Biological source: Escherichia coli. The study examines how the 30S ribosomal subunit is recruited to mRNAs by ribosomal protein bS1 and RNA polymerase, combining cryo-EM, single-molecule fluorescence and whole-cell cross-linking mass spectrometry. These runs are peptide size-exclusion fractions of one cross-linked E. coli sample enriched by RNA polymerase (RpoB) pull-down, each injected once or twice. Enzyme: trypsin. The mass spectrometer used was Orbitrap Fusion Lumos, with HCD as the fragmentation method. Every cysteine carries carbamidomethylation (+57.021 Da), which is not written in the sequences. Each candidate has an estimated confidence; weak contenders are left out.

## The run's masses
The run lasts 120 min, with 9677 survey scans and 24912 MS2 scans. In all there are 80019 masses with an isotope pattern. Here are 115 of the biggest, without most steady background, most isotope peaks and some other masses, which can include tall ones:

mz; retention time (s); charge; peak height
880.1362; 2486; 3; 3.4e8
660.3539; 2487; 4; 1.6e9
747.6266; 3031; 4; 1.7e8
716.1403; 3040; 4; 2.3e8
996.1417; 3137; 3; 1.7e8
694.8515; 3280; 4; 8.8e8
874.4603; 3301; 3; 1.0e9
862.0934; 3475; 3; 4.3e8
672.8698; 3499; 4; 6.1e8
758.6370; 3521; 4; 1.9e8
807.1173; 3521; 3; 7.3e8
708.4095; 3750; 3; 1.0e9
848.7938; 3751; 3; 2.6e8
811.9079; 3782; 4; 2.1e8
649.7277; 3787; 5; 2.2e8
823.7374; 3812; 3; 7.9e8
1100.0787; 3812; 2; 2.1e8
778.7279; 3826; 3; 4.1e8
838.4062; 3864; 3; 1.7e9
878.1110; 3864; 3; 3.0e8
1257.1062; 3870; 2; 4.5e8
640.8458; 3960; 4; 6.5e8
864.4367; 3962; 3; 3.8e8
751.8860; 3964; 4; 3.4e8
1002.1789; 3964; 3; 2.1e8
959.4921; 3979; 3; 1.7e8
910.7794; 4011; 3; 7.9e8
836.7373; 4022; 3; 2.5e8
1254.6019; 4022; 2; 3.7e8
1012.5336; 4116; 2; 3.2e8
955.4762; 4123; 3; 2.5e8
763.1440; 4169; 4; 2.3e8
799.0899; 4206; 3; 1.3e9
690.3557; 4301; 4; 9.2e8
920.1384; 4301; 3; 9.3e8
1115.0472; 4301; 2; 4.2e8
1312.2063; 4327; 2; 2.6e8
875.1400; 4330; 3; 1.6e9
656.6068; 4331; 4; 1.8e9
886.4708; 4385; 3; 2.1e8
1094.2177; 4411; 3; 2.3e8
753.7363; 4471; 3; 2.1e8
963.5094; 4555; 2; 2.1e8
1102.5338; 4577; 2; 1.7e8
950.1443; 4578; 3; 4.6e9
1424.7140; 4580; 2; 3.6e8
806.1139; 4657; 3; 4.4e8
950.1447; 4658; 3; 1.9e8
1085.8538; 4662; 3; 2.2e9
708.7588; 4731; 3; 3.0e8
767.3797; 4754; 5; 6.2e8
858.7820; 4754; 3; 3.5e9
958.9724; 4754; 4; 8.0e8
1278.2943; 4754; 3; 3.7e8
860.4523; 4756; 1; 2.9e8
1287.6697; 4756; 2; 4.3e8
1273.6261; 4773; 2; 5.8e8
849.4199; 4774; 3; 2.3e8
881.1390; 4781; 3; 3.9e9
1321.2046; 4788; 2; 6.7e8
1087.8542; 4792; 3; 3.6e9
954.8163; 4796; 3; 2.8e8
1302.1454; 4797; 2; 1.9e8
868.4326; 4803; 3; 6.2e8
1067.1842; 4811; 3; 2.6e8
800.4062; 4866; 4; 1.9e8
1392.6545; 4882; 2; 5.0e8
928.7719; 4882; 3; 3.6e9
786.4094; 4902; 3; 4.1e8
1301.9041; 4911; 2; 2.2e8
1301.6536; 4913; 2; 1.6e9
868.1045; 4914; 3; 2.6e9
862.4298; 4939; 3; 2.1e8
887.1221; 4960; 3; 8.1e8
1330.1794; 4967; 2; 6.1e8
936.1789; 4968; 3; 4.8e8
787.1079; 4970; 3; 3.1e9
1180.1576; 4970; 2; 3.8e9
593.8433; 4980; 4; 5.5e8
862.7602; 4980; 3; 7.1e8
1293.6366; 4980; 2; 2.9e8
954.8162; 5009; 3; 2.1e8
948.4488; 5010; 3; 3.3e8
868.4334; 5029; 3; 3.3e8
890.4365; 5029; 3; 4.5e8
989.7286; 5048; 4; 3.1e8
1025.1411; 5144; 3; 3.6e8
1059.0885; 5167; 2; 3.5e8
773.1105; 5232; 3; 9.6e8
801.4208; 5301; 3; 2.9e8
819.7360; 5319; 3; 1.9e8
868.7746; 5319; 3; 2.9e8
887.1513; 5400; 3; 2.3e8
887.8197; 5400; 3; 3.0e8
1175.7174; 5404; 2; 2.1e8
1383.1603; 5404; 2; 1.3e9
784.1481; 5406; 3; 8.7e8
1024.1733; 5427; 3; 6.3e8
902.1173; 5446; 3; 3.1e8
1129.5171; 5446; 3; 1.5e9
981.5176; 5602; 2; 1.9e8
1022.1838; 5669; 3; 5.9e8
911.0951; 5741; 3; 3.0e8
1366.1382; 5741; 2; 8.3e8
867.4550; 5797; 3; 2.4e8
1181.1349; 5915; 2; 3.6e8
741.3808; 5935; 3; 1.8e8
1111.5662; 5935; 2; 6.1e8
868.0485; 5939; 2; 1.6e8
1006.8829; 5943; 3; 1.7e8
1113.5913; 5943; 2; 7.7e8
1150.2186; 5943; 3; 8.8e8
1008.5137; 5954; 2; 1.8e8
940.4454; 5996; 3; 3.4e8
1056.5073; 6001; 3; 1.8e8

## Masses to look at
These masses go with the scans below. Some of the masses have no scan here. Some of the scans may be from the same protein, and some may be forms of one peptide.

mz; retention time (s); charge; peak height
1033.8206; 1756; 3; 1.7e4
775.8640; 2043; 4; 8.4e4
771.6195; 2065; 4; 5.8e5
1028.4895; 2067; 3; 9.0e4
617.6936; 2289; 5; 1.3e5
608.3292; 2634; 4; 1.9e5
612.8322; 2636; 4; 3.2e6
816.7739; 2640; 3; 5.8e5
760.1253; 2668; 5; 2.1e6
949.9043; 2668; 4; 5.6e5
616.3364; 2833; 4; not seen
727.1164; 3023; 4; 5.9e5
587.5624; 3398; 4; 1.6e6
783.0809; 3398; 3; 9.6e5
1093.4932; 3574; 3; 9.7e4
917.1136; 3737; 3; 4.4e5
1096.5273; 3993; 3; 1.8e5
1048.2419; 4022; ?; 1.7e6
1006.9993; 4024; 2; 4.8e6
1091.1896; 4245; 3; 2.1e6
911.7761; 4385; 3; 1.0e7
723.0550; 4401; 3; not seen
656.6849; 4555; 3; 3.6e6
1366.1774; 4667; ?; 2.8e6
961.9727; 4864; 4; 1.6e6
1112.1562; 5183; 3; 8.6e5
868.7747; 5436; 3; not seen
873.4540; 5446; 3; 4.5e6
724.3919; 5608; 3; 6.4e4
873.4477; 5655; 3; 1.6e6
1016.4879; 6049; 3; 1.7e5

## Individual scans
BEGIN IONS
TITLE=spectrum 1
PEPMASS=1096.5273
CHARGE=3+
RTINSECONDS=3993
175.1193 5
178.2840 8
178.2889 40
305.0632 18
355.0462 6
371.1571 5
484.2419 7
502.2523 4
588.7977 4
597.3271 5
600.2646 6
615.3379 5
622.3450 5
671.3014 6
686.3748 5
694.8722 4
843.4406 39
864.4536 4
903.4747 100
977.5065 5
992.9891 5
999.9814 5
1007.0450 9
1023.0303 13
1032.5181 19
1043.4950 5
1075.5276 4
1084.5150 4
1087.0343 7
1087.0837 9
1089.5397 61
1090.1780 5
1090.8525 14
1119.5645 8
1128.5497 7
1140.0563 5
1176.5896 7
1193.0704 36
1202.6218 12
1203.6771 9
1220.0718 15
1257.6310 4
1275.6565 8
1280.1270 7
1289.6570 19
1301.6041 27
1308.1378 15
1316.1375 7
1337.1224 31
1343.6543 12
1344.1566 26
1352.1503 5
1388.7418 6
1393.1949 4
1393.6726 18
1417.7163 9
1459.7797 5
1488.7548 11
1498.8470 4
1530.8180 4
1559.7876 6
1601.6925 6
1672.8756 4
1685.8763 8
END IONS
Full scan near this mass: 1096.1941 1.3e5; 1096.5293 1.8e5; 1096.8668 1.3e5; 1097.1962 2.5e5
Best match: SATELLAYCNETGYSLSGLAM[Oxidation]QNELALHSK, probability 60% or none of these, probability 40%
Protein: L-serine dehydratase 1 (sdaA, P16095), if the peptide is right
Assigned peaks: b4-H2O (371.1571), b5-H2O (484.2419), b5 (502.2523), b6-H2O (597.3271), b6 (615.3379), b7 (686.3748), precursor-NH3^3+ (1090.8525), y21^2+ (1140.0563), y22^2+ (1220.0718), y11 (1257.6310), y23^2+ (1301.6041), y24^2+ (1337.1224), y25^2+ (1393.6726)

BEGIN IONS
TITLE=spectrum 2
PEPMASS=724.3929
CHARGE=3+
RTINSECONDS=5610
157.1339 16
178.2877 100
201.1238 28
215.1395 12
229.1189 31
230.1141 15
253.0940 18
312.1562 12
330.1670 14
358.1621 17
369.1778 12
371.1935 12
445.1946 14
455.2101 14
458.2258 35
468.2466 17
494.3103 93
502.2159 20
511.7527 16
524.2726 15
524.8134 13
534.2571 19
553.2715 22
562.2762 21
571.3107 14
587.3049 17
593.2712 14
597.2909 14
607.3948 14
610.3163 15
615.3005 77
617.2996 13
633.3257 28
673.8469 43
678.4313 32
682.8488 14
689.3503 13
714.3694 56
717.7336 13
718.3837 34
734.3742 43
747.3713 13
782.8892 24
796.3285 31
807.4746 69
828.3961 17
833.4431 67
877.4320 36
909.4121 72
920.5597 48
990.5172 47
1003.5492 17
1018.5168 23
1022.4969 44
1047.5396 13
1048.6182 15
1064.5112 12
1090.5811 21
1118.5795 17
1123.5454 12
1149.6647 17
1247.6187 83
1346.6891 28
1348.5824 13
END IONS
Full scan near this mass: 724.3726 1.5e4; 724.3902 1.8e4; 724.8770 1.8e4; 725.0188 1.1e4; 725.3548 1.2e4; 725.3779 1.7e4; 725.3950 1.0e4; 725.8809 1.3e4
Best match: DHELDWLLTQLEAIPHIK, probability 99%
Protein: L-lysine 2,3-aminomutase (epmB, P39280)
Assigned peaks: internal LD-CO (201.1238), internal LT (215.1395), internal LD (229.1189), internal TQ (230.1141), b2 (253.0940), internal ELD (358.1621), internal QLE (371.1935), b7^2+ (455.2101), y4 (494.3103), b8^2+ (511.7527), y9^2+ (524.8134), b9-H2O^2+ (553.2715), b9^2+ (562.2762), y5 (607.3948), b10-H2O^2+ (617.2996), b11-H2O^2+ (673.8469), y6 (678.4313), b11^2+ (682.8488), precursor-H2O^3+ (718.3837), b12^2+ (747.3713), b13^2+ (782.8892), b6 (796.3285), y7 (807.4746), b7 (909.4121), y8 (920.5597), b8 (1022.4969), y9 (1048.6182), b9 (1123.5454), y10 (1149.6647), b11-H2O (1346.6891)

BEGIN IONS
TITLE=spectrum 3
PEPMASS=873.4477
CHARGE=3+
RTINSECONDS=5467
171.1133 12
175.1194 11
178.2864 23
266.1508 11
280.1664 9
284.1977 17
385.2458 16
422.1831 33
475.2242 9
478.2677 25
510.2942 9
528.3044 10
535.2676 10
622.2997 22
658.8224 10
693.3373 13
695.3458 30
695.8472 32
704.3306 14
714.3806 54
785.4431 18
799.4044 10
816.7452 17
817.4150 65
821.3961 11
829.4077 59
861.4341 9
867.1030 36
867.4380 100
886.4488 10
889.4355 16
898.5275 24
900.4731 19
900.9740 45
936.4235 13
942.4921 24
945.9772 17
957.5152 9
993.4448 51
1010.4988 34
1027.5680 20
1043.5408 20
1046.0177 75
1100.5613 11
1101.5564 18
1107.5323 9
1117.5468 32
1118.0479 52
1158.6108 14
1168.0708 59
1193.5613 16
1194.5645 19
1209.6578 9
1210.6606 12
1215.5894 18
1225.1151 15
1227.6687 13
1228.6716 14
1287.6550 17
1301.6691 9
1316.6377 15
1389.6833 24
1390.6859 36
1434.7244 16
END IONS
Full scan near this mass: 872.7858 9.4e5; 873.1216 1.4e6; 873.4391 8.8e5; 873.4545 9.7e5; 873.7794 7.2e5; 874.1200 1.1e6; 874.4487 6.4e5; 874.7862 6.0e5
Best match: GLLTE[Methyl]AELDDIFSVQNLMHPAYK, probability 90%
Protein: Aspartate ammonia-lyase (aspA, Q8XDS0)
Assigned peaks: b2 (171.1133), b3 (284.1977), b4 (385.2458), y4 (478.2677), b5-H2O (510.2942), b5 (528.3044), y21^3+ (816.7452), precursor-H2O^3+ (867.4380), y15^2+ (889.4355), y16^2+ (945.9772), y17^2+ (1010.4988), y18^2+ (1046.0177), y9 (1101.5564), y19^2+ (1117.5468), y19^2+ iso1 (1118.0479), y20^2+ (1168.0708), y11 (1287.6550), y12 (1434.7244)

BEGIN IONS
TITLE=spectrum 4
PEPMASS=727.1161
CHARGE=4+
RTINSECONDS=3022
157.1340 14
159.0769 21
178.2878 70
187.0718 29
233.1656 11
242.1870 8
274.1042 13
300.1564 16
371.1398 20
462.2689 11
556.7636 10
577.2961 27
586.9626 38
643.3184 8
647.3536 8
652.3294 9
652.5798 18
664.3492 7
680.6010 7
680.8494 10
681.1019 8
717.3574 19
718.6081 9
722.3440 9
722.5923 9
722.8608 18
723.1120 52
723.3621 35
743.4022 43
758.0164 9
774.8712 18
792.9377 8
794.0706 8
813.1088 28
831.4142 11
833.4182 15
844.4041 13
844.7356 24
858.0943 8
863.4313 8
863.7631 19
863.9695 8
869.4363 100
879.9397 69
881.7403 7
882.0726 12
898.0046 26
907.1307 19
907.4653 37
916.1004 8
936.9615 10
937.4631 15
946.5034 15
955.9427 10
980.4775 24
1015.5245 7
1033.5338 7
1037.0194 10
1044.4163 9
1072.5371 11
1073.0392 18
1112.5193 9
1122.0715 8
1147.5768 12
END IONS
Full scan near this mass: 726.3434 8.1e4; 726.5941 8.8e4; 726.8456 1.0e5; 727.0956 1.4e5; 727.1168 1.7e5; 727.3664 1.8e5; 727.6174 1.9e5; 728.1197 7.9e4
Best match: DALPEHVAISNPLDLRDDASSEHYIK, probability 99%
Protein: Peptidyl-lysine N-acetyltransferase PatZ (patZ, P76594)
Assigned peaks: a2 (159.0769), b2 (187.0718), y2-H2O (242.1870), internal DAS (274.1042), b3 (300.1564), y15^3+ (586.9626), internal PEHVAI (647.3536), y23^4+ (652.3294), y23^4+ iso1 (652.5798), y24^4+ (680.6010), y24^4+ iso1 (680.8494), y24^4+ iso2 (681.1019), y12^2+ (717.3574), precursor-NH3^4+ (722.8608), precursor-NH3^4+ iso1 (723.1120), precursor-NH3^4+ iso2 (723.3621), y13^2+ (774.8712), y21^3+ (794.0706), y14^2+ (831.4142), b8 (833.4182), y7 (863.4313), y23^3+ (869.4363), y15^2+ (879.9397), y24^3+ (907.1307), y24^3+ iso1 (907.4653), y16^2+ (936.9615), y16^2+ iso1 (937.4631), b9 (946.5034), y17^2+ (980.4775), b10-H2O (1015.5245), b10 (1033.5338), y18^2+ (1037.0194), y19^2+ (1072.5371), y19^2+ iso1 (1073.0392), y20^2+ (1122.0715), b11 (1147.5768)

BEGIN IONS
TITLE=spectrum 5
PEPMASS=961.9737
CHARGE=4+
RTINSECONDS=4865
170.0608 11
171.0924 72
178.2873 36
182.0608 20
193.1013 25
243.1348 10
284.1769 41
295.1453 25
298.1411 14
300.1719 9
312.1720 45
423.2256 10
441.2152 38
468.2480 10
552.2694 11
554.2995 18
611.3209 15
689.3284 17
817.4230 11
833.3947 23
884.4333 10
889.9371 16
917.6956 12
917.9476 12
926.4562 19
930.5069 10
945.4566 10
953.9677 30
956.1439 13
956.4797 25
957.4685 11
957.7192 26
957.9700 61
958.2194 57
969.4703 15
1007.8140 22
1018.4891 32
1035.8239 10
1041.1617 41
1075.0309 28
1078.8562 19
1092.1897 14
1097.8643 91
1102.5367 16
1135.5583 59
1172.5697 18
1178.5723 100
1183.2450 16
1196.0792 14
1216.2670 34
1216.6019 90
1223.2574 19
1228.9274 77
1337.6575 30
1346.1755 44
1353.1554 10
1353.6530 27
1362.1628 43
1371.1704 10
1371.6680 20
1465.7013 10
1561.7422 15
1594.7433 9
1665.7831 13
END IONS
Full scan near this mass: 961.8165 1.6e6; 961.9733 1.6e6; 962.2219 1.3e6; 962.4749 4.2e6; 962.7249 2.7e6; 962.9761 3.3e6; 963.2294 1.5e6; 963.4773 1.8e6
Best match: no peptide assigned

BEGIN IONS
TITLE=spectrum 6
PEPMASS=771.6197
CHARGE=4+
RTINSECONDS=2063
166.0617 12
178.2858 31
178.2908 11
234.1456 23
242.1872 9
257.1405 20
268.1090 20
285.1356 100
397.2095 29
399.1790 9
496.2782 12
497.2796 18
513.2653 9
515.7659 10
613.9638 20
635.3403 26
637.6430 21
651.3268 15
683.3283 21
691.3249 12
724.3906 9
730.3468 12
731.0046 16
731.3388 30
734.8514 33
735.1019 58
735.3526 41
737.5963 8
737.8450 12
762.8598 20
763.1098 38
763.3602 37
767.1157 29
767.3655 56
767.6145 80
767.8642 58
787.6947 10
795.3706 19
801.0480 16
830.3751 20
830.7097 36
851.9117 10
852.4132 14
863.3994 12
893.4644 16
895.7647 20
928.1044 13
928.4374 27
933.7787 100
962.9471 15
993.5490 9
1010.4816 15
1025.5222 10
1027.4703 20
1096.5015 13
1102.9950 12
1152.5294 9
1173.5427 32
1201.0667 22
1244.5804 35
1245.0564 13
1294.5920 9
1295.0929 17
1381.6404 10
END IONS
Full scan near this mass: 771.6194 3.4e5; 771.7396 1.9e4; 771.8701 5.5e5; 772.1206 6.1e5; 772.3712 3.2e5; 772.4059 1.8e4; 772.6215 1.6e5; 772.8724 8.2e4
Best match: FHNGNLPLHENGMQIHAYNGDEVVYSK, probability 99%
Protein: L-serine dehydratase 1 (sdaA, P16095)
Assigned peaks: y2 (234.1456), a2 (257.1405), b2 (285.1356), y3 (397.2095), b3 (399.1790), y4 (496.2782), b9^2+ (515.7659), b16^3+ (613.9638), b17^3+ (637.6430), b6 (683.3283), y12^2+ (691.3249), y6 (724.3906), y19^3+ (731.0046), b13^2+ (731.3388), y26^4+ (734.8514), y26^4+ iso1 (735.1019), y26^4+ iso2 (735.3526), b7-NH3 (763.3602), precursor-H2O^4+ (767.1157), precursor-NH3^4+ (767.3655), precursor-NH3^4+ iso1 (767.6145), precursor-NH3^4+ iso2 (767.8642), b14^2+ (795.3706), y21^3+ (801.0480), b22^3+ (830.3751), b22^3+ iso1 (830.7097), b15^2+ (851.9117), b15^2+ iso1 (852.4132), b23^3+ (863.3994), b8 (893.4644), y24^3+ (895.7647), y25^3+ (933.7787), y17^2+ (962.9471), y9 (1010.4816), y18^2+ (1027.4703), y10 (1173.5427), y21^2+ (1201.0667), y11 (1244.5804), b22^2+ (1245.0564), b23^2+ (1294.5920), b23^2+ iso1 (1295.0929), y12 (1381.6404)

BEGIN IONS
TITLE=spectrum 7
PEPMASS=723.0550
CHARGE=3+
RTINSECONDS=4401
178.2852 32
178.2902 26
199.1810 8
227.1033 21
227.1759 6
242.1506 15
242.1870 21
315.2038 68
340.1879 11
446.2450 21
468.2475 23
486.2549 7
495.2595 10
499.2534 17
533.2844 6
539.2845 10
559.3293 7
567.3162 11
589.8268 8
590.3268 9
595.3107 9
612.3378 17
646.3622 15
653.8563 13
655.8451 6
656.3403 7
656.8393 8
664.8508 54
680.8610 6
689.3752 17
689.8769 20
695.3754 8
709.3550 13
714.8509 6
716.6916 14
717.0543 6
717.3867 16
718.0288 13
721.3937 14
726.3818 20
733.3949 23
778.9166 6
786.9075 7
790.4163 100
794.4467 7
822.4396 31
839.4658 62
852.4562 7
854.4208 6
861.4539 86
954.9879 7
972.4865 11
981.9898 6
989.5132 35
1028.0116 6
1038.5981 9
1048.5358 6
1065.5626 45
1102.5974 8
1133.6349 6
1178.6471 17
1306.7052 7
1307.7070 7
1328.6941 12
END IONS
Best match: AGLNE[Methyl]INLPELQAGSSIMPAK, probability 85% or none of these, probability 15%
Protein: Aspartate ammonia-lyase (aspA, Q8XDS0)
Assigned peaks: internal PE (227.1033), b3 (242.1506), y3 (315.2038), internal LPE (340.1879), y4 (446.2450), internal PELQ (468.2475), y10-H2O^2+ (486.2549), y10^2+ (495.2595), b5 (499.2534), internal PELQA (539.2845), y5 (559.3293), b6-NH3 (595.3107), b6 (612.3378), y6 (646.3622), y13-H2O^2+ (655.8451), y13-NH3^2+ (656.3403), y13-NH3^2+ iso1 (656.8393), y13^2+ (664.8508), b7-NH3 (709.3550), precursor-H2O^3+ (717.0543), precursor-NH3^3+ (717.3867), y14^2+ (721.3937), b7 (726.3818), y7 (733.3949), y8 (790.4163), b8-NH3 (822.4396), b8 (839.4658), y9 (861.4539), y18-NH3^2+ (954.9879), y10-NH3 (972.4865), y10 (989.5132), b10 (1065.5626), y11 (1102.5974), b11 (1178.6471), b12 (1306.7052), b12 iso1 (1307.7070), y13 (1328.6941)

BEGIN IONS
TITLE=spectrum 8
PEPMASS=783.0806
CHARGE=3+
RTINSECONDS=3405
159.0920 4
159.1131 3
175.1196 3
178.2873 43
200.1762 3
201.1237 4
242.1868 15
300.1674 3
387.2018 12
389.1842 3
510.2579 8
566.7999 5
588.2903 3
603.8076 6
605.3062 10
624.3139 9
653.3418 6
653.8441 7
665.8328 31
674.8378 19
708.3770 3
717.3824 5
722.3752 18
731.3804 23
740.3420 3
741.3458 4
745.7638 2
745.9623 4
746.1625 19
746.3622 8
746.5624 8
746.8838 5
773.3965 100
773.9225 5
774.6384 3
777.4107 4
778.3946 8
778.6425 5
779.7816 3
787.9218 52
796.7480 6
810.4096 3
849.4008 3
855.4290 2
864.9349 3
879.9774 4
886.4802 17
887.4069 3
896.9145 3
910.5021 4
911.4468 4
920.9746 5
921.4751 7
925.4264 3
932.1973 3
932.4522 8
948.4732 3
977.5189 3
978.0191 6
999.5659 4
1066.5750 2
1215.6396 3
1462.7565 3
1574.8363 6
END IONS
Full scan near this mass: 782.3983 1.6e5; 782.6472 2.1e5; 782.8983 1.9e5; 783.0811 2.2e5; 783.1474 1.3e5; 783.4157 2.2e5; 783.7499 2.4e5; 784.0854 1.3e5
Best match: FIGHEQHVALDTLLPAPEFGR, probability 99%
Protein: Erythronate-4-phosphate dehydrogenase (pdxB, P05459)
Assigned peaks: y1 (175.1196), y7^2+ (387.2018), b9^2+ (510.2579), b10^2+ (566.7999), y5 (605.3062), b11^2+ (624.3139), b12-H2O^2+ (665.8328), b12^2+ (674.8378), b13-H2O^2+ (722.3752), b13^2+ (731.3804), y7 (773.3965), precursor-NH3^3+ (777.4107), b14^2+ (787.9218), b7 (849.4008), y8 (886.4802), b8 (948.4732), y9 (999.5659), y11 (1215.6396), b14 (1574.8363)

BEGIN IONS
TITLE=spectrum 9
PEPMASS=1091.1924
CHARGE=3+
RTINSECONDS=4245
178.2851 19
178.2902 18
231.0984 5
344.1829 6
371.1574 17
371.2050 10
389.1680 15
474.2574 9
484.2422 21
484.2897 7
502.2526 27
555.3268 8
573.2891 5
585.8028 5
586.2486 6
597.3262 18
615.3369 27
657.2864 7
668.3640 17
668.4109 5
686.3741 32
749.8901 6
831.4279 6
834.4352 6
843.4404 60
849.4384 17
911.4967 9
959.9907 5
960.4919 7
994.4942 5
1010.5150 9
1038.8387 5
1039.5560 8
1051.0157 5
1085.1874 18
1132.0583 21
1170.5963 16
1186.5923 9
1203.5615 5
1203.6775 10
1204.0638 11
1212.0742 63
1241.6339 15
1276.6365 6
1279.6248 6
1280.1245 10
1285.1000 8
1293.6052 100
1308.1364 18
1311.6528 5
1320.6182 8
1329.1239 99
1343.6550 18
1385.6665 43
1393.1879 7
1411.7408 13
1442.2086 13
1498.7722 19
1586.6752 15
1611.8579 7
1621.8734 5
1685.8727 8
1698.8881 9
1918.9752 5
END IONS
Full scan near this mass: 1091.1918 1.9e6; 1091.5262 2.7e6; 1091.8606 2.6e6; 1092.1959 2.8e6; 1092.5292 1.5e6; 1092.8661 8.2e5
Best match: SATELLAYCNETGYSLSGLAMQNELALHSK, probability 99%
Protein: L-serine dehydratase 1 (sdaA, P16095)
Assigned peaks: internal TE (231.0984), internal TEL (344.1829), b4-H2O (371.1574), y3 (371.2050), b4 (389.1680), a5 (474.2574), b5-H2O (484.2422), y4 (484.2897), b5 (502.2526), y5 (555.3268), y10^2+ (585.8028), b6-H2O (597.3262), b6 (615.3369), b7-H2O (668.3640), y6 (668.4109), b7 (686.3741), y14^2+ (749.8901), b8-H2O (831.4279), b8 (849.4384), y8 (911.4967), y18^2+ (959.9907), y18^2+ iso1 (960.4919), y19^2+ (1010.5150), y9 (1039.5560), precursor-H2O^3+ (1085.1874), y21^2+ (1132.0583), y10 (1170.5963), y22-NH3^2+ (1203.5615), y22-NH3^2+ iso1 (1204.0638), y22^2+ (1212.0742), y11 (1241.6339), y23-NH3^2+ (1285.1000), y23^2+ (1293.6052), y24-NH3^2+ (1320.6182), y24^2+ (1329.1239), y25^2+ (1385.6665), y13 (1411.7408), y26^2+ (1442.2086), y14 (1498.7722), y15 (1611.8579), y16 (1698.8881), y18 (1918.9752)

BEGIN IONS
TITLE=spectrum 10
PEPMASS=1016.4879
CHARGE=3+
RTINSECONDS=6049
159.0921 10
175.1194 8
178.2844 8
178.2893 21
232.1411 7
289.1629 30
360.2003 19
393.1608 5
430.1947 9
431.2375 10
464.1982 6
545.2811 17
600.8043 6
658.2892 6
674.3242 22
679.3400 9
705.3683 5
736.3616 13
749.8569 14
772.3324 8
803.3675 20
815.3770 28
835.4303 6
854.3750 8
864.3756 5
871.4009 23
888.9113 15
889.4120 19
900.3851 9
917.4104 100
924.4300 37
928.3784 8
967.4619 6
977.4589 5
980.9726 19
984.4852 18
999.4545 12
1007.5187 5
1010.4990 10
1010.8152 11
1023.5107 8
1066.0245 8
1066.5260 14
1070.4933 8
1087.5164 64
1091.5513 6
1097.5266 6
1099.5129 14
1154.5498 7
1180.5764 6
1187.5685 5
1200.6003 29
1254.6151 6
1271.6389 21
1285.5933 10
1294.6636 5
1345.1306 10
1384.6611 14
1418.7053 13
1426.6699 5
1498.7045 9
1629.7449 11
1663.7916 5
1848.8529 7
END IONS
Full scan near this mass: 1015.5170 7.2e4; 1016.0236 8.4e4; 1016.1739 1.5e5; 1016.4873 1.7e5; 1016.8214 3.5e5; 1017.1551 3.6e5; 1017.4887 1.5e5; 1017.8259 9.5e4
Best match: LSNDPMNVIDWVNMFALAVNEENAAGGR, probability 99%
Protein: L-serine dehydratase 1 (sdaA, P16095)
Assigned peaks: W immonium (159.0921), y1 (175.1194), y2 (232.1411), y3 (289.1629), y4 (360.2003), internal NMF (393.1608), b4 (430.1947), y5 (431.2375), internal NMFA (464.1982), y6 (545.2811), y12^2+ (600.8043), b6 (658.2892), y7 (674.3242), b7 (772.3324), y8 (803.3675), b8-NH3 (854.3750), b8 (871.4009), y9-NH3 (900.3851), y9 (917.4104), b9-NH3 (967.4619), b9 (984.4852), y10-NH3 (999.4545), precursor-NH3^3+ (1010.8152), y11-NH3 (1070.4933), y11 (1087.5164), b10 (1099.5129), y12 (1200.6003), y13-NH3 (1254.6151), y13 (1271.6389), b11 (1285.5933), b12 (1384.6611), y14 (1418.7053), b13 (1498.7045), b14 (1629.7449), y16 (1663.7916)
Looks chimeric with: DKGYLMSGDLVIVTQGDVMSTVGSTNTTR, charge 3, m/z 1015.84; its peaks: y6 (679.3400), y7 (736.3616), y8 (835.4303), y10 (1023.5107), y11 (1154.5498)

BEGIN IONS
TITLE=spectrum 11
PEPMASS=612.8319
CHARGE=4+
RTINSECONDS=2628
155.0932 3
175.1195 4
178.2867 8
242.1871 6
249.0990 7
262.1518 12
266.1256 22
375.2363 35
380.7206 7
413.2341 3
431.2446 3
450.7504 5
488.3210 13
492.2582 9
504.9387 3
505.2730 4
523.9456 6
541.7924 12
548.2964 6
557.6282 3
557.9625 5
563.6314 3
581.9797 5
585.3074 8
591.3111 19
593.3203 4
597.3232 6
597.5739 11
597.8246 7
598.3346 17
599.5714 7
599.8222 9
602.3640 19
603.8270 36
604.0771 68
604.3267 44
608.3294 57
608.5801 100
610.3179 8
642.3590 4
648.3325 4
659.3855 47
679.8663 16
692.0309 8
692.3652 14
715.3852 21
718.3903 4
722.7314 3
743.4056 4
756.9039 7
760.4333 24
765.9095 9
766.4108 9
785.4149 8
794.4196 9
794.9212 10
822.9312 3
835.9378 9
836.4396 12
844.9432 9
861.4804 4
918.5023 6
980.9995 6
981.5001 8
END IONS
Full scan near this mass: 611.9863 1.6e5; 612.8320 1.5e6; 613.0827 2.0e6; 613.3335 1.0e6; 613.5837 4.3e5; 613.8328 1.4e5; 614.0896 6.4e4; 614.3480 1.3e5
Best match: HQPLLEQHVLYATGTTGNLISR, probability 99%
Protein: Methylglyoxal synthase (mgsA, P0A732)
Assigned peaks: y1 (175.1195), b2-NH3 (249.0990), y2 (262.1518), b2 (266.1256), y3 (375.2363), y7^2+ (380.7206), y8^2+ (431.2446), y9-H2O^2+ (450.7504), y4 (488.3210), b8^2+ (492.2582), b9^2+ (541.7924), b15^3+ (563.6314), b10^2+ (598.3346), y5 (602.3640), precursor-H2O^4+ (608.3294), precursor-NH3^4+ (608.5801), y6-NH3 (642.3590), y6 (659.3855), b11^2+ (679.8663), b19^3+ (692.0309), b19^3+ iso1 (692.3652), b12^2+ (715.3852), b6 (718.3903), y7-NH3 (743.4056), b13-H2O^2+ (756.9039), y7 (760.4333), b13^2+ (765.9095), b13^2+ iso1 (766.4108), b14-H2O^2+ (785.4149), b14^2+ (794.4196), b14^2+ iso1 (794.9212), b15-H2O^2+ (835.9378), b15-H2O^2+ iso1 (836.4396), b15^2+ (844.9432), y8 (861.4804), y9 (918.5023), b18^2+ (980.9995), b18^2+ iso1 (981.5001)

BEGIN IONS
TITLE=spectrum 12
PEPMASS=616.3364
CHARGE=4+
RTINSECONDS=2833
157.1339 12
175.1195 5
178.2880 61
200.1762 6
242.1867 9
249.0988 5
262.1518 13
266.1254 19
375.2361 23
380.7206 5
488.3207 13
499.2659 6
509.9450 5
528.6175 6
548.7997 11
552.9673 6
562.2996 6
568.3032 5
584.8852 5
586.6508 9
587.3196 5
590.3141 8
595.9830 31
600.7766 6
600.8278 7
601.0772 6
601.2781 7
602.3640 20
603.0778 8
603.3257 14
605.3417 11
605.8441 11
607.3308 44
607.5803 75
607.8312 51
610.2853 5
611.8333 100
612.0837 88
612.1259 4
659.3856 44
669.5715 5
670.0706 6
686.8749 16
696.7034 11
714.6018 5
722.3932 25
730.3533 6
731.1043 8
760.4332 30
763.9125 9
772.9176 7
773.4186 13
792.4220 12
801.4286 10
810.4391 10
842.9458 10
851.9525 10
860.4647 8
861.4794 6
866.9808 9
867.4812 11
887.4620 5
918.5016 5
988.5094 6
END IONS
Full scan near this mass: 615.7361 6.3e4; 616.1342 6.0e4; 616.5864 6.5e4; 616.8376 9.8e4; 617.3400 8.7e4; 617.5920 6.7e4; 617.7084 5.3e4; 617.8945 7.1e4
Relative to scan 11, this peptide measures about 14.02 Da heavier. Recurring here: scan 11's y3, y4, y5, y6, y7, y7^2+, y8 and y9. Moved by the same mass, divided by the ion's charge: scan 11's b8^2+ to 499.2659, b9^2+ to 548.7997, b10^2+ to 605.3417, b11^2+ to 686.8749, b12^2+ to 722.3932.
Best match: HQPLLE[Methyl]QHVLYATGTTGNLISR, probability 85% or none of these, probability 15%
Protein: Methylglyoxal synthase (mgsA, P0A732)
Assigned peaks: y1 (175.1195), b2-NH3 (249.0988), y2 (262.1518), b2 (266.1254), y3 (375.2361), y7^2+ (380.7206), y4 (488.3207), b8^2+ (499.2659), b9^2+ (548.7997), b15^3+ (568.3032), y5 (602.3640), b10^2+ (605.3417), b10^2+ iso1 (605.8441), precursor-H2O^4+ (611.8333), precursor-NH3^4+ (612.0837), y6 (659.3856), b11^2+ (686.8749), b19^3+ (696.7034), b12^2+ (722.3932), y7 (760.4332), b13-H2O^2+ (763.9125), b13^2+ (772.9176), b13^2+ iso1 (773.4186), b14-H2O^2+ (792.4220), b14^2+ (801.4286), b15-H2O^2+ (842.9458), b15^2+ (851.9525), b7 (860.4647), y8 (861.4794), y9 (918.5016)

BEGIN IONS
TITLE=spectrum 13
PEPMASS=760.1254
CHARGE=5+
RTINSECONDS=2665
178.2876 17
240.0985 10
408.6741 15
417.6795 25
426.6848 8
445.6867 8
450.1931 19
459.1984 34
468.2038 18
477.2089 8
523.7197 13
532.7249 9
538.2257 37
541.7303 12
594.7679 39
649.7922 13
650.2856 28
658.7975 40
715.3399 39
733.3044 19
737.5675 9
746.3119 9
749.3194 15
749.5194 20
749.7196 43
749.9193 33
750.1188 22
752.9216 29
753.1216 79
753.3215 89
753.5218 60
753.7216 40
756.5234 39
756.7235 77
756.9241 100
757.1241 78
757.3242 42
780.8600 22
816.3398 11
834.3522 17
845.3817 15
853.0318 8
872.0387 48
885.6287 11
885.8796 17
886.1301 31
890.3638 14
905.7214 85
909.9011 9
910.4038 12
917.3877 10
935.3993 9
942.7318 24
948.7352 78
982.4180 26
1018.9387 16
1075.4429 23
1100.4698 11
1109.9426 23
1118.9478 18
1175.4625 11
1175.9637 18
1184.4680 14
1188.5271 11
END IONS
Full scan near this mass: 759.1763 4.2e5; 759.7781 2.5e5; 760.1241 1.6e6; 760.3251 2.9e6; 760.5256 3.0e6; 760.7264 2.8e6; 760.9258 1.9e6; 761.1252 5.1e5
Best match: EQGHQGNTTETGGYHYSMEEMLQLGQHCSMAER, probability 90%
Protein: Ribonuclease R (rnr, P21499)
Assigned peaks: b2-H2O (240.0985), b8-H2O^2+ (417.6795), b8^2+ (426.6848), y7^2+ (445.6867), b9-H2O^2+ (468.2038), b9^2+ (477.2089), b10-H2O^2+ (532.7249), y9^2+ (538.2257), b10^2+ (541.7303), y10^2+ (594.7679), y11-H2O^2+ (649.7922), y11-NH3^2+ (650.2856), y11^2+ (658.7975), y12^2+ (715.3399), b7-H2O (733.3044), precursor-H2O^5+ (756.5234), precursor-NH3^5+ (756.7235), precursor-NH3^5+ iso1 (756.9241), precursor-NH3^5+ iso2 (757.1241), precursor-NH3^5+ iso3 (757.3242), y13^2+ (780.8600), b8-H2O (834.3522), y14^2+ (845.3817), y21^3+ (853.0318), y22^3+ (872.0387), y7 (890.3638), y23^3+ (905.7214), y15^2+ (909.9011), y15^2+ iso1 (910.4038), b9-H2O (935.3993), y24^3+ (948.7352), y25^3+ (982.4180), y17^2+ (1018.9387), y9 (1075.4429), y18^2+ (1100.4698), b20-H2O^2+ (1109.9426), b20^2+ (1118.9478), b21-H2O^2+ (1175.4625), b21-NH3^2+ (1175.9637), b21^2+ (1184.4680), y10 (1188.5271)

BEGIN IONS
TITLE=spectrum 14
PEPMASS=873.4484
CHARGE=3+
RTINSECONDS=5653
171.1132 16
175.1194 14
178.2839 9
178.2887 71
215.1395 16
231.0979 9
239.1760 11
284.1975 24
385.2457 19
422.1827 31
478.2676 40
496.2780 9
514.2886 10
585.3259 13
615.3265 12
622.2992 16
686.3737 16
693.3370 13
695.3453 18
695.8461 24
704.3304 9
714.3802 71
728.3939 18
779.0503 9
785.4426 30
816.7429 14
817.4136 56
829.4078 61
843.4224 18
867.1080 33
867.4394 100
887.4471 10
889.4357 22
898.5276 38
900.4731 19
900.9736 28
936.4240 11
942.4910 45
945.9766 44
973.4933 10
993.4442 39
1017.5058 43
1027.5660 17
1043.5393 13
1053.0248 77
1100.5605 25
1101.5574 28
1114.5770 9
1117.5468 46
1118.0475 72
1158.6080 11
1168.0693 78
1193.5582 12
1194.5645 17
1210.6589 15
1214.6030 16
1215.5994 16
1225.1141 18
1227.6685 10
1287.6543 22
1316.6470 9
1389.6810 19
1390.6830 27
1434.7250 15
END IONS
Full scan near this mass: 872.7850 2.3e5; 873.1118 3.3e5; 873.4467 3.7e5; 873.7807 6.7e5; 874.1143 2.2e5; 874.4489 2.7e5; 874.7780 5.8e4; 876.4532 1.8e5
Same precursor as scan 3, but 3 min later. A modification may sit on another residue here, which would move the fragments between the two sites. Shared peaks include scan 3's y9, y11, y12, y15^2+, y16^2+, y19^2+, y20^2+ and y21^3+.
Best match: GLLTEAE[Methyl]LDDIFSVQNLMHPAYK, probability 90%
Protein: Aspartate ammonia-lyase (aspA, Q8XDS0)
Assigned peaks: b2 (171.1132), b3 (284.1975), b4 (385.2457), y4 (478.2676), b5-H2O (496.2780), b5 (514.2886), b6 (585.3259), y5 (615.3265), y20^3+ (779.0503), y21^3+ (816.7429), precursor-H2O^3+ (867.4394), y15^2+ (889.4357), y16^2+ (945.9766), y8 (973.4933), y17^2+ (1017.5058), y18^2+ (1053.0248), y9 (1101.5574), y19^2+ (1117.5468), y19^2+ iso1 (1118.0475), y20^2+ (1168.0693), y21-H2O^2+ (1215.5994), y11 (1287.6543), y12 (1434.7250)

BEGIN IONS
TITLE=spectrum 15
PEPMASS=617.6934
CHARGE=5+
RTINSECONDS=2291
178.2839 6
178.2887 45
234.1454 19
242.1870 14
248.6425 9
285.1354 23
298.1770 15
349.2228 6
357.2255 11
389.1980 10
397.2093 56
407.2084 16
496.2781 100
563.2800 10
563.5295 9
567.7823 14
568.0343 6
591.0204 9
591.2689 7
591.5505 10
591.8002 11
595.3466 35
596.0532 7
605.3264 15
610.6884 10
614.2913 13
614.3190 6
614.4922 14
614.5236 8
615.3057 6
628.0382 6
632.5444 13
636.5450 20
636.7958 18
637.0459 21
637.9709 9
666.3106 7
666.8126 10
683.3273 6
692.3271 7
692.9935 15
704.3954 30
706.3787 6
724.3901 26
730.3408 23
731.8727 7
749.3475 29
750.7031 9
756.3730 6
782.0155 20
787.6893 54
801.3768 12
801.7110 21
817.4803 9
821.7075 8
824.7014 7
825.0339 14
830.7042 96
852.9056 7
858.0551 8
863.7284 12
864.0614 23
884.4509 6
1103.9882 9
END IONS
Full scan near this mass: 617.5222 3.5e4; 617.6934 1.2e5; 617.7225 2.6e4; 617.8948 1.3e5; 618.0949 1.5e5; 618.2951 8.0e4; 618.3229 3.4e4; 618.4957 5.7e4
Compared with scan 6, this peptide measures about 0.98 Da heavier. Recurring here: that scan's b2, b6, y2, y3, y4 and y6. Shifted by that mass, divided by the ion's charge: scan 6's b16^3+ to 614.2913, b17^3+ to 637.9709, b22^3+ to 830.7042, b23^3+ to 863.7284, y21^3+ to 801.3768.
Best match: FHNGNLPLHEN[Deamidated]GMQIHAYNGDEVVYSK, probability 70% or FHNGNLPLHENGMQIHAYN[Deamidated]GDEVVYSK, probability 15% or none of these, probability 15%
Same sequence; the site is what is uncertain.
Protein: L-serine dehydratase 1 (sdaA, P16095)
Assigned peaks under the best match: y2 (234.1454), y4^2+ (248.6425), b2 (285.1354), y5^2+ (298.1770), y3 (397.2093), y4 (496.2781), y5 (595.3466), b16^3+ (614.2913), b17^3+ (637.9709), b12^2+ (666.3106), b12^2+ iso1 (666.8126), b6 (683.3273), b18^3+ (692.3271), y6-H2O (706.3787), y6 (724.3901), b19^3+ (730.3408), b20^3+ (749.3475), b21^3+ (787.6893), y21^3+ (801.3768), y21^3+ iso1 (801.7110), b22^3+ (830.7042), b23^3+ (863.7284), b23^3+ iso1 (864.0614)

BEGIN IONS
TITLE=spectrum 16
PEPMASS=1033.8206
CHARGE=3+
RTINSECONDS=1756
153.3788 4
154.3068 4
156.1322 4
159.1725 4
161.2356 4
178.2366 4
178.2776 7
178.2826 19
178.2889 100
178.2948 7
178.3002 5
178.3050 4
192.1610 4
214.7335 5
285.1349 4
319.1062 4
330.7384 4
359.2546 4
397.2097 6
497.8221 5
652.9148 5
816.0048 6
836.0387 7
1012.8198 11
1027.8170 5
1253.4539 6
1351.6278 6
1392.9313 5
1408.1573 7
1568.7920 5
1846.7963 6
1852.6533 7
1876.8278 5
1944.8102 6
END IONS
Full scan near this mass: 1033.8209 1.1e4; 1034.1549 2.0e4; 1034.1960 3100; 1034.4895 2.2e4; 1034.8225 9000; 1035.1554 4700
Best match: FHNGNLPLHENGM[Oxidation]QIHAYNGDEVVYSK, probability 60% or none of these, probability 40%
Protein: L-serine dehydratase 1 (sdaA, P16095), if the peptide is right
Assigned peaks: b2 (285.1349), y3 (397.2097), precursor-H2O^3+ (1027.8170), y25^2+ (1408.1573)

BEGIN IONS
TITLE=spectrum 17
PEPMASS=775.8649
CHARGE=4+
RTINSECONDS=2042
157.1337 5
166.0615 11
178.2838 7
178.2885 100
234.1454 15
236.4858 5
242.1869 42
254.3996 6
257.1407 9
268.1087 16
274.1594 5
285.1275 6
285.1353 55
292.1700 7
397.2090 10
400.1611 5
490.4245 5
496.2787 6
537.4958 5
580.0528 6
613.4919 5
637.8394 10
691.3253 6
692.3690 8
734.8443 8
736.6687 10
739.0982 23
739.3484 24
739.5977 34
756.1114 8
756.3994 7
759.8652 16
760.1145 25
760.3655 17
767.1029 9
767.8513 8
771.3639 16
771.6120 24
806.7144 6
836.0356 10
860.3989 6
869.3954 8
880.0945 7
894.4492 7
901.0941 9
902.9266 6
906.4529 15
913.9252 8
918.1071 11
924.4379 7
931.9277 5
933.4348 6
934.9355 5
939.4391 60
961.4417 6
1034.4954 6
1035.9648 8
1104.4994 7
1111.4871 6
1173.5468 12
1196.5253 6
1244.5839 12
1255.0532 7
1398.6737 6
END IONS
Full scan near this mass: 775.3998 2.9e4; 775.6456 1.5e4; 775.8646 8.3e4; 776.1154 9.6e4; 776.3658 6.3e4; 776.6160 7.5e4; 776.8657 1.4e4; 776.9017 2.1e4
Relative to scan 6, the neutral mass is about 16.98 Da heavier. Recurring here: that scan's b2, y2, y3, y4, y10, y11 and y12^2+. Shifted by that mass, divided by the ion's charge: that scan's b15^2+ to 860.3989, b22^3+ to 836.0356, y25^3+ to 939.4391, y26^4+ to 739.0982.
Best match: FHN[Deamidated]GNLPLHENGM[Oxidation]QIHAYNGDEVVYSK, probability 65% or FHNGNLPLHEN[Deamidated]GM[Oxidation]QIHAYNGDEVVYSK, probability 20% or none of these, probability 15%
Same sequence; the site is what is uncertain.
Protein: L-serine dehydratase 1 (sdaA, P16095)
Assigned peaks under the best match: y2 (234.1454), a2 (257.1407), b2 (285.1353), y3 (397.2090), b3 (400.1611), y4 (496.2787), y12^2+ (691.3253), y26^4+ (739.0982), y13-NH3^2+ (739.3484), precursor-CH4SO^4+ (759.8652), precursor-CH4SO^4+ iso1 (760.1145), precursor-CH4SO^4+ iso2 (760.3655), precursor-H2O^4+ (771.3639), precursor-NH3^4+ (771.6120), b22^3+ (836.0356), b15^2+ (860.3989), b8 (894.4492), y24^3+ (901.0941), y16^2+ (913.9252), y25^3+ (939.4391), y10 (1173.5468), y11 (1244.5839)

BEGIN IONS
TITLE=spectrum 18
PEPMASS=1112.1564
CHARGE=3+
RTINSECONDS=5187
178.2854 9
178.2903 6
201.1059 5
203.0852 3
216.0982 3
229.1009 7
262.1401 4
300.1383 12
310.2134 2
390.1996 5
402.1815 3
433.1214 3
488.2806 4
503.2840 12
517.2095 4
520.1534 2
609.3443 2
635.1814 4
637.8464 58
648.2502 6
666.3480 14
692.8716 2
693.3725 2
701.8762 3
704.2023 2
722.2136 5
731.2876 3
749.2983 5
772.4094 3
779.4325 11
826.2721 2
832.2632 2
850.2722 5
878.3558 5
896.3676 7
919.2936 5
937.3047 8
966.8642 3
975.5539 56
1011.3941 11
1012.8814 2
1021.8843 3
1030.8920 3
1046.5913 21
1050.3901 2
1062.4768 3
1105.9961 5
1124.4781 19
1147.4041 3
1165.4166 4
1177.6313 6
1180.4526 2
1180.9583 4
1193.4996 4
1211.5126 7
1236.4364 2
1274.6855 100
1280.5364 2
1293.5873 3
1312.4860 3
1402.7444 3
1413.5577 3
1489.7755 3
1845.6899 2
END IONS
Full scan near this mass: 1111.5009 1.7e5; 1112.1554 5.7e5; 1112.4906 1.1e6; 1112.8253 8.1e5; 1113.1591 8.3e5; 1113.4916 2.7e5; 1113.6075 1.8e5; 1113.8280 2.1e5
Best match: MAAQDMTFDLSSDDDSDSQPMAPVLYLQDK, probability 99%
Protein: RNA polymerase sigma factor RpoH (rpoH, P0AGB5)
Assigned peaks: internal PM-CO (201.1059), b2 (203.0852), internal SQ (216.0982), internal PM (229.1009), y2 (262.1401), internal PMA (300.1383), internal PVL (310.2134), y3 (390.1996), b4 (402.1815), internal SDDD (433.1214), y8^2+ (488.2806), y4 (503.2840), b5 (517.2095), internal PMAPVL (609.3443), y11^2+ (637.8464), b6 (648.2502), y5 (666.3480), y12-H2O^2+ (692.8716), y12-H2O^2+ iso1 (693.3725), y12^2+ (701.8762), b7-H2O (731.2876), b7 (749.2983), y6 (779.4325), b8-H2O (878.3558), b8 (896.3676), y8 (975.5539), b9 (1011.3941), y9 (1046.5913), y19^2+ (1062.4768), y20^2+ (1105.9961), b10 (1124.4781), y10 (1177.6313), b11-H2O (1193.4996), b11 (1211.5126), y11 (1274.6855), b12-H2O (1280.5364), y23^2+ (1293.5873), y12 (1402.7444), y13 (1489.7755), b17 (1845.6899)

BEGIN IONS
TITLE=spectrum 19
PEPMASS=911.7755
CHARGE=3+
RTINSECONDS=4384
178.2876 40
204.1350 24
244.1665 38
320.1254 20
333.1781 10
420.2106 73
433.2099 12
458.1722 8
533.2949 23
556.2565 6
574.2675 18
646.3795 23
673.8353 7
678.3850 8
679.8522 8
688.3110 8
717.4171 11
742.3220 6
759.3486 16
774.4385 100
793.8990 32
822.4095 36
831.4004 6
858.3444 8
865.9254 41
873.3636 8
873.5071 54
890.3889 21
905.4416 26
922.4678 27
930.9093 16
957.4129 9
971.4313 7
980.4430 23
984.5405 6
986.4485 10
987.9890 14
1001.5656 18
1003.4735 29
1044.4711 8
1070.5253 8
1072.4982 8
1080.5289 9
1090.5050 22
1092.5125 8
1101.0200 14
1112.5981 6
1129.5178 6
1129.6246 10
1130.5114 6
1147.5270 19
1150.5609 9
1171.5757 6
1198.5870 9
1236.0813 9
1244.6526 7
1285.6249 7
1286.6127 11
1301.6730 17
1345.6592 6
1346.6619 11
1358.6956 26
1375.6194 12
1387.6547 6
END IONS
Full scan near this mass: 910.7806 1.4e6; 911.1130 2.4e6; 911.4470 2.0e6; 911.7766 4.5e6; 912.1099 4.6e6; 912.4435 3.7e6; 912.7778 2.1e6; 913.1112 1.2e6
Best match: ATGMNVNAMLSGPMGGDQQVGALISEGK, probability 99%
Protein: Methylglyoxal synthase (mgsA, P0A732)
Assigned peaks: y2 (204.1350), y3 (333.1781), y4 (420.2106), b5-NH3 (458.1722), y5 (533.2949), b6-H2O (556.2565), b6 (574.2675), y6 (646.3795), y14^2+ (679.8522), b7 (688.3110), y7 (717.4171), b8-NH3 (742.3220), b8 (759.3486), y8 (774.4385), y16^2+ (793.8990), y17^2+ (822.4095), y18^2+ (865.9254), b9-NH3 (873.3636), y9 (873.5071), b9 (890.3889), y19^2+ (922.4678), y10-NH3 (984.5405), b10-NH3 (986.4485), y20^2+ (987.9890), y10 (1001.5656), b10 (1003.4735), b11-H2O (1072.4982), y22^2+ (1080.5289), b11 (1090.5050), y11-NH3 (1112.5981), b12-H2O (1129.5178), y11 (1129.6246), b12-NH3 (1130.5114), b12 (1147.5270), y12 (1244.6526), y13 (1301.6730), y14 (1358.6956), b14 (1375.6194)

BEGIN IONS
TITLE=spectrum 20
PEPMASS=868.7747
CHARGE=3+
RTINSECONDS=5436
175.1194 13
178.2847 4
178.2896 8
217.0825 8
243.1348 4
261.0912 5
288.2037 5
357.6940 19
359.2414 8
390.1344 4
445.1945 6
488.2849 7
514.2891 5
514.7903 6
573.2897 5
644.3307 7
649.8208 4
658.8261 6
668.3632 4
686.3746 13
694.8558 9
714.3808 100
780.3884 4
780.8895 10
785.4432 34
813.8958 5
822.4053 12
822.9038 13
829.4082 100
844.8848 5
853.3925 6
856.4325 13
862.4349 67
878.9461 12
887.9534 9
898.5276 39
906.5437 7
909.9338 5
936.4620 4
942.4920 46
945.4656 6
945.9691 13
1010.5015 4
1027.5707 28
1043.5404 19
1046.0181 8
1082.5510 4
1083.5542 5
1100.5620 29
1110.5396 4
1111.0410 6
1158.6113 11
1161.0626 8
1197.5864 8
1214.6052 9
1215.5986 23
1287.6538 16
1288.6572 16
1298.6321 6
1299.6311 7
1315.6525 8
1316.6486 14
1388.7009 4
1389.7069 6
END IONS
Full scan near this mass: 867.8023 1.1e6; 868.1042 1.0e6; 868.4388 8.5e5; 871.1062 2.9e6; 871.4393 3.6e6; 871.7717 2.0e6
Compared with scan 3, this peptide measures about 14.02 Da lighter. The peaks in common include scan 3's y11, y16^2+, y17^2+ and y18^2+. Moved by the same mass, divided by the ion's charge: scan 3's b5 to 514.2891, y19^2+ to 1110.5396, y20^2+ to 1161.0626.
Best match: GLLTEAELDDIFSVQNLMHPAYK, probability 90%
Protein: Aspartate ammonia-lyase (aspA, Q8XDS0)
Assigned peaks: b5 (514.2891), y11^2+ (644.3307), y16^2+ (945.9691), y17^2+ (1010.5015), y18^2+ (1046.0181), y19^2+ (1110.5396), y19^2+ iso1 (1111.0410), y20^2+ (1161.0626), y11 (1287.6538), y11 iso1 (1288.6572)
Looks chimeric with: TDLDKLVIEMETNGTIDPEEAIR, charge 3, m/z 868.11; its peaks: y1 (175.1194), b2 (217.0825), y2 (288.2037), y3 (359.2414), b4 (445.1945), y4 (488.2849), b5 (573.2897), b6 (686.3746), y6 (714.3808), b7 (785.4432), y7 (829.4082), b8 (898.5276), y8 (942.4920), b9 (1027.5707), y9 (1043.5404), y10 (1100.5620), b10 (1158.6113), y11 (1214.6052), y12 (1315.6525), b12 (1388.7009)

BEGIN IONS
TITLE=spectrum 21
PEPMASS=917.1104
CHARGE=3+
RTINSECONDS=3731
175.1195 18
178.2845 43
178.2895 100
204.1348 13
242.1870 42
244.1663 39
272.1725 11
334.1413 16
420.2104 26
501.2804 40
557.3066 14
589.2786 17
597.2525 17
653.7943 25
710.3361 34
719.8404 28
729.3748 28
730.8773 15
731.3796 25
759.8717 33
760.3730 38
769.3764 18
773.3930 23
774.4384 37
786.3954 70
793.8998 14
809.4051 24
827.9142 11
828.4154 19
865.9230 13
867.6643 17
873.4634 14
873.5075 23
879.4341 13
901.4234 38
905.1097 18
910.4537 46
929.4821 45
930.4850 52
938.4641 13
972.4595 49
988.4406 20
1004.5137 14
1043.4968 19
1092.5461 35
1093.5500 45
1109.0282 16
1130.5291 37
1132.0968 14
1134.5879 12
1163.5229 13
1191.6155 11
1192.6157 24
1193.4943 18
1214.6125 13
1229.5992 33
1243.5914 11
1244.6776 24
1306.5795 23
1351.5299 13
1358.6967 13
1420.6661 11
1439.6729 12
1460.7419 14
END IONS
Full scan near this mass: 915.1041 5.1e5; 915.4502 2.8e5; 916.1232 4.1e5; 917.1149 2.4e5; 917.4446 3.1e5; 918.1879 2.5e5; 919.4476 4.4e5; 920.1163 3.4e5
Best match: ATGMNVNAM[Oxidation]LSGPMGGDQQVGALISEGK, probability 50% or ATGM[Oxidation]NVNAMLSGPMGGDQQVGALISEGK, probability 40%
Same sequence; the site is what is uncertain.
Protein: Methylglyoxal synthase (mgsA, P0A732)
Assigned peaks under the best match: y2 (204.1348), y4 (420.2104), y8 (774.4384), y16^2+ (793.8998), y18^2+ (865.9230), y9 (873.5075), b12 (1163.5229), y14 (1358.6967)

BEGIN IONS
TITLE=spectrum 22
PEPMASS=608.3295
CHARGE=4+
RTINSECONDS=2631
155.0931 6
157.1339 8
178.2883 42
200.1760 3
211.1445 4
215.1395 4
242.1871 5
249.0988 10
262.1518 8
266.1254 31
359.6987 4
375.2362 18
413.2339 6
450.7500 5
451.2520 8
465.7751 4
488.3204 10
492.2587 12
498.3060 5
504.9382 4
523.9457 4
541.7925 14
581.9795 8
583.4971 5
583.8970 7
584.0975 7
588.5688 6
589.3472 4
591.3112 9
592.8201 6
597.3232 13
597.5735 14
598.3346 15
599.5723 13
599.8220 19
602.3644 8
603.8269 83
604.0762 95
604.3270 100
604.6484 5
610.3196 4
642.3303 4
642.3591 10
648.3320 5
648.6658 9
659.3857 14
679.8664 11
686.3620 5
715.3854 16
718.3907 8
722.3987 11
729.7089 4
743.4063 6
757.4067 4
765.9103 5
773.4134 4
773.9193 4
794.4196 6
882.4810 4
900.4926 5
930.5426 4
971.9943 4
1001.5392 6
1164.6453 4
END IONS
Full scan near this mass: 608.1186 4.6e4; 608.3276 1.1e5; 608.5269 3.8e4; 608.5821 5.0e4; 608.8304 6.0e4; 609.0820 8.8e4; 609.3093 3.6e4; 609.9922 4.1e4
Relative to scan 11, the neutral mass is about 18.01 Da lighter. Recurring here: scan 11's b12^2+, b13^2+, b14^2+, y2, y3, y4, y5 and y6. Moved by the same mass, divided by the ion's charge: that scan's b18^2+ to 971.9943, y9 to 900.4926.
Best match: HQPLLEQHVLYATGT[Dehydrated]TGNLISR, probability 65% or HQPLLEQHVLYATGTT[Dehydrated]GNLISR, probability 20%
Same sequence; the site is what is uncertain.
Protein: Methylglyoxal synthase (mgsA, P0A732)
Assigned peaks under the best match: internal PL (211.1445), b2-NH3 (249.0988), y2 (262.1518), b2 (266.1254), b6^2+ (359.6987), y3 (375.2362), y8-H2O^2+ (413.2339), y9^2+ (450.7500), y4 (488.3204), b8^2+ (492.2587), b9^2+ (541.7925), b5 (589.3472), b16^3+ (591.3112), b10^2+ (598.3346), y5 (602.3644), precursor-H2O^4+ (603.8269), precursor-NH3^4+ (604.0762), precursor-NH3^4+ iso1 (604.3270), b17^3+ (610.3196), y6-NH3 (642.3591), b18^3+ (648.3320), b18^3+ iso1 (648.6658), y6 (659.3857), b11^2+ (679.8664), b12^2+ (715.3854), b6 (718.3907), y20^3+ (722.3987), y7-NH3 (743.4063), b13^2+ (765.9103), b14^2+ (794.4196), y9-H2O (882.4810), y9 (900.4926), b18^2+ (971.9943), y10 (1001.5392)

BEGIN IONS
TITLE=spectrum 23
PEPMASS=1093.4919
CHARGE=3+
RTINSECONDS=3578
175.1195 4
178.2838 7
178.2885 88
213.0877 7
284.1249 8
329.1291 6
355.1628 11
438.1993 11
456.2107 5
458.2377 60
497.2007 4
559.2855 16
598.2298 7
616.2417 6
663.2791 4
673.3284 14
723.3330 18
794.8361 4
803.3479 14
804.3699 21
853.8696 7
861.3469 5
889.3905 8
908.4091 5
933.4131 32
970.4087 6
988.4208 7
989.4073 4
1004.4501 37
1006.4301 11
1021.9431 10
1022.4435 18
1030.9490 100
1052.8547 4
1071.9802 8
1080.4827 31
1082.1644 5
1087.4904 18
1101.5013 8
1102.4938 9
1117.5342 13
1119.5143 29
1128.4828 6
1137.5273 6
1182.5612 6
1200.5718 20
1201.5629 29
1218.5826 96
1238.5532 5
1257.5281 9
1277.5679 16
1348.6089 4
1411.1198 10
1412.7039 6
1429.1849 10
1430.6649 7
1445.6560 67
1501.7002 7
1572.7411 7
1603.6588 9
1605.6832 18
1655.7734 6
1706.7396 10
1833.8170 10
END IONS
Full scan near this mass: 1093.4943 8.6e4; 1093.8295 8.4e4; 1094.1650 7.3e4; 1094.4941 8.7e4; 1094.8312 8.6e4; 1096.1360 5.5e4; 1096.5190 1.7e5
Best match: QSTGGTMNTQIVPDAATCPACLAEMNTPGER, probability 99%
Protein: Carbamoyltransferase HypF (hypF, P30131)
Assigned peaks: y1 (175.1195), internal PD (213.0877), internal PDA (284.1249), internal CPA (329.1291), internal PDAA (355.1628), internal PDAAT (456.2107), y4 (458.2377), y5 (559.2855), internal PDAATC (616.2417), b7 (663.2791), y6 (673.3284), y13^2+ (723.3330), y14-NH3^2+ (794.8361), y14^2+ (803.3479), y7 (804.3699), y15^2+ (853.8696), b9-NH3 (861.3469), y16^2+ (889.3905), y8 (933.4131), b10-H2O (988.4208), b10-NH3 (989.4073), y9 (1004.4501), b10 (1006.4301), y19-H2O^2+ (1021.9431), y19-NH3^2+ (1022.4435), y19^2+ (1030.9490), y20-NH3^2+ (1071.9802), y20^2+ (1080.4827), precursor-H2O^3+ (1087.4904), b11-H2O (1101.5013), b11-NH3 (1102.4938), y10 (1117.5342), b11 (1119.5143), b12-H2O (1200.5718), b12-NH3 (1201.5629), b12 (1218.5826), y11 (1277.5679), y12 (1348.6089), b14 (1430.6649), y13 (1445.6560), b15 (1501.7002), b16 (1572.7411), y14 (1605.6832), b17-H2O (1655.7734), y15 (1706.7396), b18 (1833.8170)

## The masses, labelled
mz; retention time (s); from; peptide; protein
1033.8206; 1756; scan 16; FHNGNLPLHENGM[Oxidation]QIHAYNGDEVVYSK (uncertain); sdaA, if the peptide is right
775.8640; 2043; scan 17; FHN[Deamidated]GNLPLHENGM[Oxidation]QIHAYNGDEVVYSK (site uncertain); sdaA
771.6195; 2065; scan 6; FHNGNLPLHENGMQIHAYNGDEVVYSK; sdaA
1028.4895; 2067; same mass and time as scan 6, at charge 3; FHNGNLPLHENGMQIHAYNGDEVVYSK; sdaA
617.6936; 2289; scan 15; FHNGNLPLHEN[Deamidated]GMQIHAYNGDEVVYSK (site uncertain); sdaA
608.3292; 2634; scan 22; HQPLLEQHVLYATGT[Dehydrated]TGNLISR (site uncertain); mgsA
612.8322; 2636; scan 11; HQPLLEQHVLYATGTTGNLISR; mgsA
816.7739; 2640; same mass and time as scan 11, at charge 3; HQPLLEQHVLYATGTTGNLISR; mgsA
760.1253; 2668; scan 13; EQGHQGNTTETGGYHYSMEEMLQLGQHCSMAER; rnr
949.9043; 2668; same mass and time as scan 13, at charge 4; EQGHQGNTTETGGYHYSMEEMLQLGQHCSMAER; rnr
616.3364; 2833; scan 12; HQPLLE[Methyl]QHVLYATGTTGNLISR; mgsA
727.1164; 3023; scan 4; DALPEHVAISNPLDLRDDASSEHYIK; patZ
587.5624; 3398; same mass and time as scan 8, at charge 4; FIGHEQHVALDTLLPAPEFGR; pdxB
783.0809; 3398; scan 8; FIGHEQHVALDTLLPAPEFGR; pdxB
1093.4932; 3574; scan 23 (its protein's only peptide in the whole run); QSTGGTMNTQIVPDAATCPACLAEMNTPGER; hypF (rests on one peptide)
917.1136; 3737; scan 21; ATGMNVNAM[Oxidation]LSGPMGGDQQVGALISEGK (site uncertain); mgsA
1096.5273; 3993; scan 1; SATELLAYCNETGYSLSGLAM[Oxidation]QNELALHSK (uncertain); sdaA, if the peptide is right
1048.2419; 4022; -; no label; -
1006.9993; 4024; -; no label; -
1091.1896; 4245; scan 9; SATELLAYCNETGYSLSGLAMQNELALHSK; sdaA
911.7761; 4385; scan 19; ATGMNVNAMLSGPMGGDQQVGALISEGK; mgsA
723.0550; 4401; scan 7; AGLNE[Methyl]INLPELQAGSSIMPAK; aspA
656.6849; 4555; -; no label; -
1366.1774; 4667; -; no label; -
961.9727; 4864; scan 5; no label; -
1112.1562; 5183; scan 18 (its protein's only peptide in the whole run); MAAQDMTFDLSSDDDSDSQPMAPVLYLQDK; rpoH (rests on one peptide)
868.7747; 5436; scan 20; GLLTEAELDDIFSVQNLMHPAYK; aspA
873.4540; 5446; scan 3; GLLTE[Methyl]AELDDIFSVQNLMHPAYK; aspA
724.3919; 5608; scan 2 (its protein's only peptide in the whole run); DHELDWLLTQLEAIPHIK; epmB (rests on one peptide)
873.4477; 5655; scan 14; GLLTEAE[Methyl]LDDIFSVQNLMHPAYK; aspA
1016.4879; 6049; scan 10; LSNDPMNVIDWVNMFALAVNEENAAGGR; sdaA

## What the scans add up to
- Scans 3, 7, 14 and 20: 2 peptides of Aspartate ammonia-lyase (aspA, Q8XDS0). These scans cover residues 307-327 and 446-468 of its 478 residues.
- Scans 6, 9, 10, 15 and 17: 3 peptides of L-serine dehydratase 1 (sdaA, P16095). These scans cover residues 115-141, 173-202 and 253-280 of its 454 residues. Scans 1 and 16 may belong here too.
- Scans 11, 12, 19, 21 and 22: 2 peptides of Methylglyoxal synthase (mgsA, P0A732). These scans cover residues 33-82 of its 152 residues.